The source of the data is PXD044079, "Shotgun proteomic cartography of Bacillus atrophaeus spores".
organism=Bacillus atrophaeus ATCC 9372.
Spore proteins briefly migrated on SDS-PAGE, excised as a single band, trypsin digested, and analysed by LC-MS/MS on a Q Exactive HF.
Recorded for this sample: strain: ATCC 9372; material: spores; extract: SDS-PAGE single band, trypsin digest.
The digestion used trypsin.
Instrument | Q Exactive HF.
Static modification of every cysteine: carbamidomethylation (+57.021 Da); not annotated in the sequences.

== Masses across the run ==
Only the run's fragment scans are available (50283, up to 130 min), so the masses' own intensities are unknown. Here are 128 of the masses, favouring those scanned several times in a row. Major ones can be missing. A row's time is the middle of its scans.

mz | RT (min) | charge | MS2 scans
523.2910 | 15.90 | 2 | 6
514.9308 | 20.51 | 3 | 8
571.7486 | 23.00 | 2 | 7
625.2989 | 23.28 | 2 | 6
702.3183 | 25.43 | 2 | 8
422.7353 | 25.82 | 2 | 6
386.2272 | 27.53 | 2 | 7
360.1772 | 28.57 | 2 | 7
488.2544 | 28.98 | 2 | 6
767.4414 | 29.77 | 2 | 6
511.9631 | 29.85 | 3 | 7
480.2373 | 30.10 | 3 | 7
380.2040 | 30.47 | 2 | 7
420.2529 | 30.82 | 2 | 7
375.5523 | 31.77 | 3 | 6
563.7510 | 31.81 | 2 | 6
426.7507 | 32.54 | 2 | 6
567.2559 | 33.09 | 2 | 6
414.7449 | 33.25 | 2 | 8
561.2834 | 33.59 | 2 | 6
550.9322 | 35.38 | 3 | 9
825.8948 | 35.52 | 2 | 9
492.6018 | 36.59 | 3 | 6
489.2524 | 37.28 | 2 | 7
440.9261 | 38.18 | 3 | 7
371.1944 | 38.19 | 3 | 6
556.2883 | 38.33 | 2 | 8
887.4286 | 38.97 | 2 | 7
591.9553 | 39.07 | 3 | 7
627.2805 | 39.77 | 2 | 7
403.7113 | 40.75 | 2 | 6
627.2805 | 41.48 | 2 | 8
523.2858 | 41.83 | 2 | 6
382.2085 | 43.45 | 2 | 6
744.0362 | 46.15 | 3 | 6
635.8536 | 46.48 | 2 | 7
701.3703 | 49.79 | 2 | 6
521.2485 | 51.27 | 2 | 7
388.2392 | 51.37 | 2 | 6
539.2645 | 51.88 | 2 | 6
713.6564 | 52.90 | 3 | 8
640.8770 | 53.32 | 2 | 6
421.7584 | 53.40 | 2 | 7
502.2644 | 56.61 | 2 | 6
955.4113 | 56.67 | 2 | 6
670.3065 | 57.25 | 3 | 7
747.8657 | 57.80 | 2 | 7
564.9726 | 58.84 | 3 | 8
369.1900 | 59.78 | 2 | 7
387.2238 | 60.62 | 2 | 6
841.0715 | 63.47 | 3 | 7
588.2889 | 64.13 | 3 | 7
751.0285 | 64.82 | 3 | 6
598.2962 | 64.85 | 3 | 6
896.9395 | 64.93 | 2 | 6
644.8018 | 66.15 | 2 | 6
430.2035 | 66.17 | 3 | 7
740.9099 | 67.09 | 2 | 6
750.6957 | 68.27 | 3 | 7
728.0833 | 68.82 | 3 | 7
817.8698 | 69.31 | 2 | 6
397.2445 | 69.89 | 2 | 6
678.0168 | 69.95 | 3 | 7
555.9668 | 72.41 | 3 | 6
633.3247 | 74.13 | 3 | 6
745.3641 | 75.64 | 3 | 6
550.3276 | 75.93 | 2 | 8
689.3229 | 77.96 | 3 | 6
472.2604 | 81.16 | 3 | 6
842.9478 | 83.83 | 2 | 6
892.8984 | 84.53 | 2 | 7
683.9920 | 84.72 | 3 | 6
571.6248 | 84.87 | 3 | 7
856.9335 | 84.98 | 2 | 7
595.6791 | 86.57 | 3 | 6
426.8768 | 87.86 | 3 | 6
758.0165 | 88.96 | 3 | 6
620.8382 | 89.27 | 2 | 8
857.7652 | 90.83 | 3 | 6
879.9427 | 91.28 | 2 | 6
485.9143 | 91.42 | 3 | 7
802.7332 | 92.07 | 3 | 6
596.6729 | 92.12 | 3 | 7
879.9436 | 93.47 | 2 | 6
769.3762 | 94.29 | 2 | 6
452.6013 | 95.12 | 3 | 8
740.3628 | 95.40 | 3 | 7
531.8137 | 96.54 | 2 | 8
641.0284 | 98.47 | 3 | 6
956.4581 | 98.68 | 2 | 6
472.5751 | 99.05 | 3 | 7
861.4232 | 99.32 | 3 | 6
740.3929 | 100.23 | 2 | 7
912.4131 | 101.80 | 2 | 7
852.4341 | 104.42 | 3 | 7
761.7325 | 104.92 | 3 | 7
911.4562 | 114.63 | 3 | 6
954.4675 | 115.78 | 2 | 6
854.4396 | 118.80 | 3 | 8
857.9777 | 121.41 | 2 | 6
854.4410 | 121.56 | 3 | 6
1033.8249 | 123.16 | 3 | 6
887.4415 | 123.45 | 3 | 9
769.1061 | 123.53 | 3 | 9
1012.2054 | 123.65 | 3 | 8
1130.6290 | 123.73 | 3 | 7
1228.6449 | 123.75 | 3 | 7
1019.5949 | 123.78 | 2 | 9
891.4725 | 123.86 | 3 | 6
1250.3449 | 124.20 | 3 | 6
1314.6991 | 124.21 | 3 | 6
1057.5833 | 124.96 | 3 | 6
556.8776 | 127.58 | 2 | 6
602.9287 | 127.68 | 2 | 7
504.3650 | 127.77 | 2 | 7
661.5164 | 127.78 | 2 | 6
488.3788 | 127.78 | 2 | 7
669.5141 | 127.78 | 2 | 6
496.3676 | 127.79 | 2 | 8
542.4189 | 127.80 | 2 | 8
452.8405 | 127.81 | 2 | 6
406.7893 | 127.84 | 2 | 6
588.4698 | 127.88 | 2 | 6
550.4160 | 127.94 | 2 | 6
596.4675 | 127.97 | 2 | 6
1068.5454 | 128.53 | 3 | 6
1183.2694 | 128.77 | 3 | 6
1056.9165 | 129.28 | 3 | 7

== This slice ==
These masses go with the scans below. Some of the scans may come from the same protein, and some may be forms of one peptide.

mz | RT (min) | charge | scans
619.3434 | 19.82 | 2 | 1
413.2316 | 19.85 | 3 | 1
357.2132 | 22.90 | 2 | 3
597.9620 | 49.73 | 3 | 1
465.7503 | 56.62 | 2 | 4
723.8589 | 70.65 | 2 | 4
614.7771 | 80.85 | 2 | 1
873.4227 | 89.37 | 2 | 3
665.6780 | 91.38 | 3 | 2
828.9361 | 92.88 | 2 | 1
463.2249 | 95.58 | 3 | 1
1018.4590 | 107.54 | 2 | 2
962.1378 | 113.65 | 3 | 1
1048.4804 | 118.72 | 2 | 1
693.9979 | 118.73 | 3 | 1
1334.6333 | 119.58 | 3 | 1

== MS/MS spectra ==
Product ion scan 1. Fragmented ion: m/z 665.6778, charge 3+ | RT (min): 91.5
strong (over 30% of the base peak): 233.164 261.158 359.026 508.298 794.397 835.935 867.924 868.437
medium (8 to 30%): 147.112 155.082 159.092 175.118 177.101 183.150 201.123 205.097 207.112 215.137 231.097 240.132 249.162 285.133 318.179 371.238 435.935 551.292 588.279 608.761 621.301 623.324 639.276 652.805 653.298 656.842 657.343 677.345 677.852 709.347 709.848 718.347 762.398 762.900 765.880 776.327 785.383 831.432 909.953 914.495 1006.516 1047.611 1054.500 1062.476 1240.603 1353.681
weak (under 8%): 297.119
Annotation:
175.118 → y1
177.101 → internal FG-CO
205.097 → internal FG
233.164 → a2
261.158 → b2
318.179 → internal FGL
371.238 → y3
508.298 → y4
588.279 → y9++
623.324 → y5
652.805 → y10++
677.345 → y11-CH4SO++
677.852 → b11-H2O++
709.347 → y11++
709.848 → y11++ M+1
762.398 → y13-CH4SO++
762.900 → y13-CH4SO++ M+1
765.880 → y12++
785.383 → y13-H2O++
794.397 → y13++
835.935 → y14-CH4SO++
867.924 → y14++
1240.603 → y10-CH4SO
1353.681 → y11-CH4SO
Best match: LFFGLIENM(ox)YKDHPVR
Match confidence: confident
Source protein: Processing protease (BATR1942_06235, A0ABM5LWW2)

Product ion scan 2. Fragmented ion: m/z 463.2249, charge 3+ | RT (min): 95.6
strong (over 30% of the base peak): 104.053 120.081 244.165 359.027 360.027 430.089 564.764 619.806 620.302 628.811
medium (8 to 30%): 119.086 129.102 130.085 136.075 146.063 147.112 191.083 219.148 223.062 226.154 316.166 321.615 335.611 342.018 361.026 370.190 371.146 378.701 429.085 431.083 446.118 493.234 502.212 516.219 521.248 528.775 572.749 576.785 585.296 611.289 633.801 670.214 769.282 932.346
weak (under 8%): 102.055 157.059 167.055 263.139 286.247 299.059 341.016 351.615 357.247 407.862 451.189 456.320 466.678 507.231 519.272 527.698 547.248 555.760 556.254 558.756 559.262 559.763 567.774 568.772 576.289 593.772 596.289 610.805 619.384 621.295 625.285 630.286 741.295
Annotation:
104.053 → M immonium
129.102 → y1-H2O
130.085 → y1-NH3
136.075 → Y immonium
147.112 → y1
191.083 → a2
226.154 → y2-H2O
244.165 → y2
357.247 → y3
456.320 → y4
519.272 → y9-H2O++
576.289 → y10-H2O++
576.785 → y10-NH3++
585.296 → y10++
619.384 → y5
619.806 → y11-H2O++
620.302 → y11-NH3++
628.811 → y11++
670.214 → b6
769.282 → b7
932.346 → b8
Best match: MSNGLEVYVLPK with a calcium ion in place of two protons (+37.947 Da) (unlocalised)
Match confidence: probable
Source protein: Processing protease (BATR1942_06235, A0ABM5LWW2)

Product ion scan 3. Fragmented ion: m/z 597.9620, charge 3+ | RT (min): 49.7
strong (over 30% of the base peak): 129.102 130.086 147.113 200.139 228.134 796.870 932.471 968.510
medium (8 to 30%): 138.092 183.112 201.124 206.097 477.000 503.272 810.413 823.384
Annotation:
129.102 → y1-H2O
130.086 → y1-NH3
147.113 → y1
183.112 → b2-NH3
200.139 → b2
228.134 → internal LN
796.870 → y14++
823.384 → b15++
932.471 → y8
Best match: KASMGTHFSELNDNLK
Match confidence: possible
Source protein: N-acetyl-gamma-glutamyl-phosphate reductase (argC, A0ABM5LV04), if the peptide is right

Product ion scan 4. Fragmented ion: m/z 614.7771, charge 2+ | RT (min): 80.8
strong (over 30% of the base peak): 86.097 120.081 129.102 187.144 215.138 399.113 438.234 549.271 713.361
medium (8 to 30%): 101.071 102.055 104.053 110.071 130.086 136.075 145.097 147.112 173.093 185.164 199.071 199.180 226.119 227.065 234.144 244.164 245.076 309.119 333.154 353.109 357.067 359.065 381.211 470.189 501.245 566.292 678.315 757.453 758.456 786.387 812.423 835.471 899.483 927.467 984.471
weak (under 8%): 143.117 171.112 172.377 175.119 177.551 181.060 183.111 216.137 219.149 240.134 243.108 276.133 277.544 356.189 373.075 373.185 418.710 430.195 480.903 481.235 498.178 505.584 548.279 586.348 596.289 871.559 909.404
Annotation:
101.071 → Q immonium
102.055 → a1
120.081 → F immonium
129.102 → y1-H2O
130.086 → y1-NH3
147.112 → y1
216.137 → y2-H2O
227.065 → b2-H2O
234.144 → y2
245.076 → b2
276.133 → internal FQ
333.154 → internal FQG
381.211 → y3
399.113 → b4-H2O
438.234 → y4
498.178 → b5-H2O
548.279 → y5-H2O
549.271 → y5-NH3
566.292 → y5
713.361 → y6
812.423 → y7
984.471 → y9
Best match: EDGDVFQGFSK
Match confidence: confident
Source protein: Processing protease (BATR1942_06235, A0ABM5LWW2)

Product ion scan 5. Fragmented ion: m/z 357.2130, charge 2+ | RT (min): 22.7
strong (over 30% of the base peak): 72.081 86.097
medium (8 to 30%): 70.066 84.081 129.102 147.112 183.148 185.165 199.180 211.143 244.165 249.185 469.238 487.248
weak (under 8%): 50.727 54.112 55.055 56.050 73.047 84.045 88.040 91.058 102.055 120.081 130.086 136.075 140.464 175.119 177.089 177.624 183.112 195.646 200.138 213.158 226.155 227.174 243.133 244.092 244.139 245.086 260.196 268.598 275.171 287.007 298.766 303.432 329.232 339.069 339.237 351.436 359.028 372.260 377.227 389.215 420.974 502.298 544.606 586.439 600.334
Annotation:
70.066 → P immonium
72.081 → V immonium
84.045 → E-H2O immonium
84.081 → K-NH3 immonium
86.097 → L/I immonium
102.055 → E immonium
129.102 → y1-H2O
130.086 → y1-NH3
147.112 → y1
185.165 → a2
213.158 → b2
226.155 → y2-H2O
244.165 → y2
600.334 → y6
Best match: LVEAGPK
Match confidence: possible
Source protein: YjlD (BATR1942_03810, A0ABM5LV40), if the peptide is right

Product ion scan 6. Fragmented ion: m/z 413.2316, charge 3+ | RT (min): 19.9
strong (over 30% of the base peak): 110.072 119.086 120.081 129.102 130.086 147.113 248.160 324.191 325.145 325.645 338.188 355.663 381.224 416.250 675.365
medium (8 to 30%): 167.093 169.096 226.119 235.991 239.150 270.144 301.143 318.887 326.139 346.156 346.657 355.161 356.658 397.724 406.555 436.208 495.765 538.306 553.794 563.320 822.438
Annotation:
110.072 → H immonium
120.081 → b2-NH3++
129.102 → y1-H2O
130.086 → y1-NH3
147.113 → y1
169.096 → internal PA
226.119 → internal PQ
239.150 → b2-NH3
248.160 → y2
270.144 → internal PAT
338.188 → b6++
416.250 → y4
495.765 → b9++
538.306 → b5
563.320 → y5
675.365 → b6
822.438 → b7
Best match: VRPQGHFPATK
Match confidence: confident
Source protein: N-acetyl-gamma-glutamyl-phosphate reductase (argC, A0ABM5LV04)

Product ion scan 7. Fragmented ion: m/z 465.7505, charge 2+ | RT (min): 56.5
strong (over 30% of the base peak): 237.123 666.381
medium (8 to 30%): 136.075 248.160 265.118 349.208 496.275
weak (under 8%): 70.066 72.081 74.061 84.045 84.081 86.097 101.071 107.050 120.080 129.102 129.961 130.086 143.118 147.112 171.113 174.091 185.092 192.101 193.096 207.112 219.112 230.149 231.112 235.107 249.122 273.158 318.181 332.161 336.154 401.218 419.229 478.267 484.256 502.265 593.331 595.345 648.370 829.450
Annotation:
72.081 → V immonium
74.061 → a1
84.081 → K-NH3 immonium
120.080 → F immonium
129.102 → y1-H2O
130.086 → y1-NH3
136.075 → Y immonium
143.118 → internal AV-CO
147.112 → y1
171.113 → internal AV
207.112 → internal YA-CO
230.149 → y2-H2O
231.112 → internal FT-H2O
235.107 → internal YA
237.123 → a2
248.160 → y2
249.122 → internal FT
265.118 → b2
318.181 → internal AVF
336.154 → b3
349.208 → y3
419.229 → internal AVFT
478.267 → y4-H2O
496.275 → y4
595.345 → y5
648.370 → y6-H2O
666.381 → y6
829.450 → y7
Best match: TYAVFTTK
Match confidence: confident
Source protein: Processing protease (BATR1942_06235, A0ABM5LWW2)

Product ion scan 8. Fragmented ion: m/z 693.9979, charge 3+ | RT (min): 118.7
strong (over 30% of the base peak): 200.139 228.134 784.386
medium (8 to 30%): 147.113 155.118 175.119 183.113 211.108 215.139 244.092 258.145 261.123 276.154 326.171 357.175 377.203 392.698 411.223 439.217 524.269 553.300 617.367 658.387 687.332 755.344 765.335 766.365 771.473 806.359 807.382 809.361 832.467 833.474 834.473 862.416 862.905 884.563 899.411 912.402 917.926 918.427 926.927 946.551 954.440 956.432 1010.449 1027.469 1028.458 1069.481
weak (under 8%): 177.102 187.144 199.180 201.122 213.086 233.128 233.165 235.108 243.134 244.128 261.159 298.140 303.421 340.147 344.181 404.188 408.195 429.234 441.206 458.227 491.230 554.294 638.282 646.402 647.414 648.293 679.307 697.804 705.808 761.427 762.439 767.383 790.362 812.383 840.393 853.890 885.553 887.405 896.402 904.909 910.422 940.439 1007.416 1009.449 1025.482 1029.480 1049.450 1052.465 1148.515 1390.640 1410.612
Annotation:
147.113 → y1
187.144 → internal TL-CO
200.139 → a2
211.108 → b2-NH3
213.086 → internal DP
215.139 → internal TL
228.134 → b2
233.128 → internal PY-CO
243.134 → internal LE
244.092 → internal QD
258.145 → y2-H2O
261.123 → internal PY
276.154 → y2
326.171 → internal LET-H2O
340.147 → b3-NH3
344.181 → internal LET
357.175 → b3
377.203 → y3
392.698 → y6++
458.227 → b4
524.269 → y4
553.300 → b5-H2O
638.282 → internal PYFTE
687.332 → y5
705.808 → y11++
755.344 → y12++
766.365 → y6-H2O
784.386 → y6
790.362 → b7-NH3
807.382 → b7
853.890 → y14-NH3++
862.416 → y14++
899.411 → y7
917.926 → y15-H2O++
918.427 → y15-NH3++
926.927 → y15++
954.440 → b8
1009.449 → y8-H2O
1010.449 → y8-NH3
1027.469 → y8
1410.612 → y11
Best match: NLETLVDFVQDPYFTEK and a sodium ion in place of a proton (+21.982 Da), position not fixed by the fragments
Match confidence: probable
Source protein: Processing protease (BATR1942_06235, A0ABM5LWW2)

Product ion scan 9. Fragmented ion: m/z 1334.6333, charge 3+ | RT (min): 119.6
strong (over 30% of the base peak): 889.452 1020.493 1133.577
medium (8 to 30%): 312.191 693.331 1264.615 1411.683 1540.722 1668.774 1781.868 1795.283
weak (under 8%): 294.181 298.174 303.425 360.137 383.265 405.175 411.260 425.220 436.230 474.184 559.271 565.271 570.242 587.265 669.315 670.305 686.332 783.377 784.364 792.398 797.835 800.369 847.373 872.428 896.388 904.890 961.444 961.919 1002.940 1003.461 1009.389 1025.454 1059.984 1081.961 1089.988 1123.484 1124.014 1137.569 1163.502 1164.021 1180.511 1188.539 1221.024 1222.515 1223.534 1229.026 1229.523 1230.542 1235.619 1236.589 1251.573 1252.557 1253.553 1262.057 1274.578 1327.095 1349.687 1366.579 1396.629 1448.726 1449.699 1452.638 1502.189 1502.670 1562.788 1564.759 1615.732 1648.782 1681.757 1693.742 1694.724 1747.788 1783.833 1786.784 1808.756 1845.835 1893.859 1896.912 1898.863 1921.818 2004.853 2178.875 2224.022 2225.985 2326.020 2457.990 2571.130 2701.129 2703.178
Annotation: nothing assigned
Best match: unassigned
A peptide near this m/z would explain some peaks: TLPVPMMNIVNGGEHADNNVDIQEFMIMPVGAENFR, charge 3, m/z 1333.97; its peaks: b3 312.191, b4 411.260, y3 436.230, y4 565.271, y6 693.331, y7 792.398, y8 889.452, y9 1020.493, y10 1133.577, y11 1264.615, y12 1411.683, y13 1540.722, y15 1781.868

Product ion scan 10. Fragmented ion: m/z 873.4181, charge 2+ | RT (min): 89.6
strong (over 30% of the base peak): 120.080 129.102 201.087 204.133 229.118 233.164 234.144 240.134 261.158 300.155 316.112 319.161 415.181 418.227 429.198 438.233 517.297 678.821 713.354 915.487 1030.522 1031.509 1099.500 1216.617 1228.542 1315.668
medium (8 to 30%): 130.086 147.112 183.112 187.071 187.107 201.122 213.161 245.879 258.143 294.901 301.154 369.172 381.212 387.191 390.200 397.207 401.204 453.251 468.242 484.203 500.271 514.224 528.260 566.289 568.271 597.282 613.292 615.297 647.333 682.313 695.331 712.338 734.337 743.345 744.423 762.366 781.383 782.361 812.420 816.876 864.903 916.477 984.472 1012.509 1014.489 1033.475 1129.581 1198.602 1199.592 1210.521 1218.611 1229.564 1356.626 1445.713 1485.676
Against scan 4, this peptide measures about 517.28 Da heavier. Shared peaks include scan 4's y1, y2, y3, y4, y5, y6, y7 and y9. Moved by the same mass: that scan's b2 to 762.366 (b6 here).
Annotation:
120.080 → F immonium
129.102 → y1-H2O
130.086 → y1-NH3
147.112 → y1
233.164 → a2
234.144 → y2
261.158 → b2
381.212 → y3
390.200 → b3
438.233 → y4
566.289 → y5
647.333 → b5
678.821 → y12++
713.354 → y6
734.337 → y13-H2O++
743.345 → y13++
762.366 → b6
812.420 → y7
816.876 → y14++
864.903 → precursor-NH3++
984.472 → y9
1033.475 → b9
1099.500 → y10
1210.521 → y11-H2O
1228.542 → y11
1356.626 → y12
1485.676 → y13
Best match: LFEKEDGDVFQGFSK
Match confidence: probable
Source protein: Processing protease (BATR1942_06235, A0ABM5LWW2)

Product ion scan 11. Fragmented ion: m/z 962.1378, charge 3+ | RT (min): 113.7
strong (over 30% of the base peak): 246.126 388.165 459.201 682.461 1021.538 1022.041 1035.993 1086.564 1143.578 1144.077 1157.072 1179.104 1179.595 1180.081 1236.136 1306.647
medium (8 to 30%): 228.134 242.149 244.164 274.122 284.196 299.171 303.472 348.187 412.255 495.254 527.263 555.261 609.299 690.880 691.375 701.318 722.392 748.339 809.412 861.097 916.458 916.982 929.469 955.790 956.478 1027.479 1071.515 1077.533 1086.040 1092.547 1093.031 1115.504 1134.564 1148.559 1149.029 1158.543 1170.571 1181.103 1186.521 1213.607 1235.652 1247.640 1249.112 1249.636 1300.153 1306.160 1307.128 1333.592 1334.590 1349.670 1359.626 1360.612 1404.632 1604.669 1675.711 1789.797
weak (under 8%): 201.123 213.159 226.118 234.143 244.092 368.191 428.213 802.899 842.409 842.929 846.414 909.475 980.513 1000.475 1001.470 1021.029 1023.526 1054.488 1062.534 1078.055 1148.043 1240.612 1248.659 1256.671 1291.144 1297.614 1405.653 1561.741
Annotation:
234.143 → y2
246.126 → a2
274.122 → b2
299.171 → internal LNA
348.187 → y3
388.165 → b3
412.255 → internal LNAL
428.213 → internal NALE
459.201 → b4
495.254 → y4
527.263 → y9-H2O++
555.261 → b5-NH3
609.299 → y5
701.318 → b6
722.392 → y6
809.412 → y7
956.478 → y8
1027.479 → y18-NH3++
1035.993 → y18++
1054.488 → y9-NH3
1071.515 → y9
1092.547 → y19++
1148.043 → y20-H2O++
1148.559 → y20-NH3++
1157.072 → y20++
1186.521 → y10
1213.607 → y21++
1240.612 → y22-NH3++
1249.112 → y22++
1297.614 → y23-NH3++
1306.160 → y23++
1333.592 → y11
1334.590 → y11 M+1
1349.670 → b12-H2O
1404.632 → y12
Best match: CLNALEIPNRGELAFDDFSINFNSK
Match confidence: confident
Source protein: Cystine ABC transporter (ATP-binding protein) (BATR1942_20470, A0ABM5M484)

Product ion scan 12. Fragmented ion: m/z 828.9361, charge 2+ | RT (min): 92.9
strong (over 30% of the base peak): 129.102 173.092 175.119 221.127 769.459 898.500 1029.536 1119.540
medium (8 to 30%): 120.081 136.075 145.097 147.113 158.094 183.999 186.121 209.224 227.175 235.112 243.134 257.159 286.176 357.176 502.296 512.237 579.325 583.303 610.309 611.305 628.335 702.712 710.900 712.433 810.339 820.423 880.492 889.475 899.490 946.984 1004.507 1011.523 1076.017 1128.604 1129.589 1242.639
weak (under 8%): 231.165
Annotation:
129.102 → y1-H2O
145.097 → a2
147.113 → y1
173.092 → b2
243.134 → internal LE
257.159 → y2-H2O
286.176 → b3
357.176 → internal LEN
502.296 → y4
512.237 → b5-NH3
610.309 → b6-H2O
611.305 → b6-NH3
628.335 → b6
712.433 → y6
769.459 → y7
820.423 → precursor-NH3++
880.492 → y8-H2O
898.500 → y8
1011.523 → y9-H2O
1029.536 → y9
1128.604 → y10
1242.639 → y11
Best match: TALENVMEGPIQVQK
Match confidence: confident
Source protein: Cystine ABC transporter (ATP-binding protein) (BATR1942_20470, A0ABM5M484)

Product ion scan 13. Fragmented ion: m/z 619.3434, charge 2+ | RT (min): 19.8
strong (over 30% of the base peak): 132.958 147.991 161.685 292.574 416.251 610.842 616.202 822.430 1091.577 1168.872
Annotation:
416.251 → y4
610.842 → precursor-NH3++
822.430 → b7
1091.577 → b10
Best match: VRPQGHFPATK
Match confidence: possible
Source protein: N-acetyl-gamma-glutamyl-phosphate reductase (argC, A0ABM5LV04), if the peptide is right

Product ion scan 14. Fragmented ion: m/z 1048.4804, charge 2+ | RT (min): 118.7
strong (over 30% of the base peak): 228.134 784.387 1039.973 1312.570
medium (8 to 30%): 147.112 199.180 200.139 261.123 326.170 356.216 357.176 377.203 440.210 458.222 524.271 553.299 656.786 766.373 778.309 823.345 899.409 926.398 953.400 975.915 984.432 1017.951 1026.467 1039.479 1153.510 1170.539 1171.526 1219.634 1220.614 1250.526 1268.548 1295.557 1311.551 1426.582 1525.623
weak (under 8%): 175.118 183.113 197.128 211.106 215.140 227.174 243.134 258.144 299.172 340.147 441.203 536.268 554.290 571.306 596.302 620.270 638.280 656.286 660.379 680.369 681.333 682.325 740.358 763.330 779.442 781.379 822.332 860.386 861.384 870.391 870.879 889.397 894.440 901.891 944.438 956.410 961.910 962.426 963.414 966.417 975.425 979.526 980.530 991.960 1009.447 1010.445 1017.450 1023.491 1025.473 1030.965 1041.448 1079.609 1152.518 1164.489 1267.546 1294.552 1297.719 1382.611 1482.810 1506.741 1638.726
Annotation: nothing assigned
Best match: unidentified

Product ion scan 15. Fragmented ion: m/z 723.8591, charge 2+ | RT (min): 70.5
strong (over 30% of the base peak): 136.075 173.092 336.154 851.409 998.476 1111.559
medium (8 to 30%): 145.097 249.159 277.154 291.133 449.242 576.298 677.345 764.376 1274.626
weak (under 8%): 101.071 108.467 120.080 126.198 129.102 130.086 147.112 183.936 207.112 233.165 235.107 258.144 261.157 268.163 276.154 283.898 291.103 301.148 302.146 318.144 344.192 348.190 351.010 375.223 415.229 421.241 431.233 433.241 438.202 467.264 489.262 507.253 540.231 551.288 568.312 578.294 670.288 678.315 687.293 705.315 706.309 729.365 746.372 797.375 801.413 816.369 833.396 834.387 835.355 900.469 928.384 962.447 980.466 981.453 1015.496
Annotation:
120.080 → F immonium
129.102 → y1-H2O
130.086 → y1-NH3
136.075 → Y immonium
145.097 → a2
147.112 → y1
173.092 → b2
207.112 → internal AY-CO
233.165 → internal LF-CO
235.107 → internal AY
249.159 → internal YL-CO
258.144 → y2-H2O
261.157 → internal LF
276.154 → y2
277.154 → internal YL
301.148 → internal SNV
318.144 → b3-H2O
336.154 → b3
348.190 → internal AYL
375.223 → y3
421.241 → a4
431.233 → b4-H2O
449.242 → b4
489.262 → y4
576.298 → y5
578.294 → b5-H2O
677.345 → y6
746.372 → y7-H2O
764.376 → y7
833.396 → y8-H2O
834.387 → y8-NH3
851.409 → y8
980.466 → y9-H2O
981.453 → y9-NH3
998.476 → y9
1111.559 → y10
1274.626 → y11
Best match: TAYLFSSTSNVEK
Match confidence: confident
Source protein: Processing protease (BATR1942_06235, A0ABM5LWW2)

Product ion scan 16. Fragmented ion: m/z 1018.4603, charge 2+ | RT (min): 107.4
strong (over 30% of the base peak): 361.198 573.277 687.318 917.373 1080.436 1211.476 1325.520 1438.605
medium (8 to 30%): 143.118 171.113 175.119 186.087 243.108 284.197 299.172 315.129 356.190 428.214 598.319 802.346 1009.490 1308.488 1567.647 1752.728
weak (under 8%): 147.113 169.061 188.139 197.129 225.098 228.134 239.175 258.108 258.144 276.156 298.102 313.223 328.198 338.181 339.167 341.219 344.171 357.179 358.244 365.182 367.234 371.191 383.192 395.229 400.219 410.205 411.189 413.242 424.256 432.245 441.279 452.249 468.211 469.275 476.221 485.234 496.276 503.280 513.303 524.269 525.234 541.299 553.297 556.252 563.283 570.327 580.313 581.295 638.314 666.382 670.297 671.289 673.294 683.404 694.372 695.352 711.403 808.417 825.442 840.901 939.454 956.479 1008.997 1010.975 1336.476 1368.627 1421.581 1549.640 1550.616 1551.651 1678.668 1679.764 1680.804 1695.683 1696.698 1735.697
Annotation:
143.118 → a2
171.113 → b2
175.119 → y1
186.087 → internal GQ
228.134 → internal IN
258.108 → internal QE
284.197 → b3
299.172 → internal IGQ
313.223 → a4
315.129 → internal GQE
341.219 → b4
344.171 → y2-NH3
361.198 → y2
371.191 → internal QEI
428.214 → internal IGQE
441.279 → a5
452.249 → b5-NH3
469.275 → b5
476.221 → y3
485.234 → internal QEIN
556.252 → y4-NH3
570.327 → a6
573.277 → y4
580.313 → b6-H2O
581.295 → b6-NH3
598.319 → b6
670.297 → y5-NH3
683.404 → a7
687.318 → y5
694.372 → b7-NH3
711.403 → b7
802.346 → y6
808.417 → b8-NH3
825.442 → b8
917.373 → y7
939.454 → b9-NH3
956.479 → b9
1080.436 → y8
1211.476 → y9
1308.488 → y10-NH3
1325.520 → y10
1421.581 → y11-NH3
1438.605 → y11
1549.640 → y12-H2O
1550.616 → y12-NH3
1567.647 → y12
1678.668 → y13-NH3
1735.697 → y14-NH3
1752.728 → y14
Best match: GIIGQEINMYDDNPDWR
Match confidence: confident
Source protein: Processing protease (BATR1942_06235, A0ABM5LWW2)

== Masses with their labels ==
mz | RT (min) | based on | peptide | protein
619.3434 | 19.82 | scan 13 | VRPQGHFPATK (uncertain) | argC, if the peptide is right
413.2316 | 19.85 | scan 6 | VRPQGHFPATK | argC
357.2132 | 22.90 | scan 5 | LVEAGPK (uncertain) | YjlD (A0ABM5LV40), if the peptide is right
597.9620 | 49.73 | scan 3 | KASMGTHFSELNDNLK (uncertain) | argC, if the peptide is right
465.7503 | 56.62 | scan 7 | TYAVFTTK | Processing protease (A0ABM5LWW2)
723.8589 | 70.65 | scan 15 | TAYLFSSTSNVEK | Processing protease (A0ABM5LWW2)
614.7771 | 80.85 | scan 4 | EDGDVFQGFSK | Processing protease (A0ABM5LWW2)
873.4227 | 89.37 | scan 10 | LFEKEDGDVFQGFSK | Processing protease (A0ABM5LWW2)
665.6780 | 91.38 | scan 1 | LFFGLIENM(ox)YKDHPVR | Processing protease (A0ABM5LWW2)
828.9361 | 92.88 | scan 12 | TALENVMEGPIQVQK | Cystine ABC transporter (ATP-binding protein) (A0ABM5M484)
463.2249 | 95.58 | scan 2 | MSNGLEVYVLPK with a calcium ion in place of two protons (+37.947 Da) (unlocalised) | Processing protease (A0ABM5LWW2)
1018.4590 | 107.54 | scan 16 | GIIGQEINMYDDNPDWR | Processing protease (A0ABM5LWW2)
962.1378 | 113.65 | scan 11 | CLNALEIPNRGELAFDDFSINFNSK | Cystine ABC transporter (ATP-binding protein) (A0ABM5M484)
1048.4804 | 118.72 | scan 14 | no label | -
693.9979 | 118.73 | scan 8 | NLETLVDFVQDPYFTEK plus a sodium ion in place of a proton (+21.982 Da), site not determined | Processing protease (A0ABM5LWW2)
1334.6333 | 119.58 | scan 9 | no label | -

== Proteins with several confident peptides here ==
- Scans 1, 2, 4, 7, 8, 10, 15 and 16: 8 peptides of Processing protease (BATR1942_06235, A0ABM5LWW2). These scans cover residues 19-30, 36-43, 74-88, 102-131 and 138-170 of its 428 residues.
- Scans 11 and 12: 2 peptides of Cystine ABC transporter (ATP-binding protein) (BATR1942_20470, A0ABM5M484). These scans cover residues 46-70 and 97-111 of its 247 residues.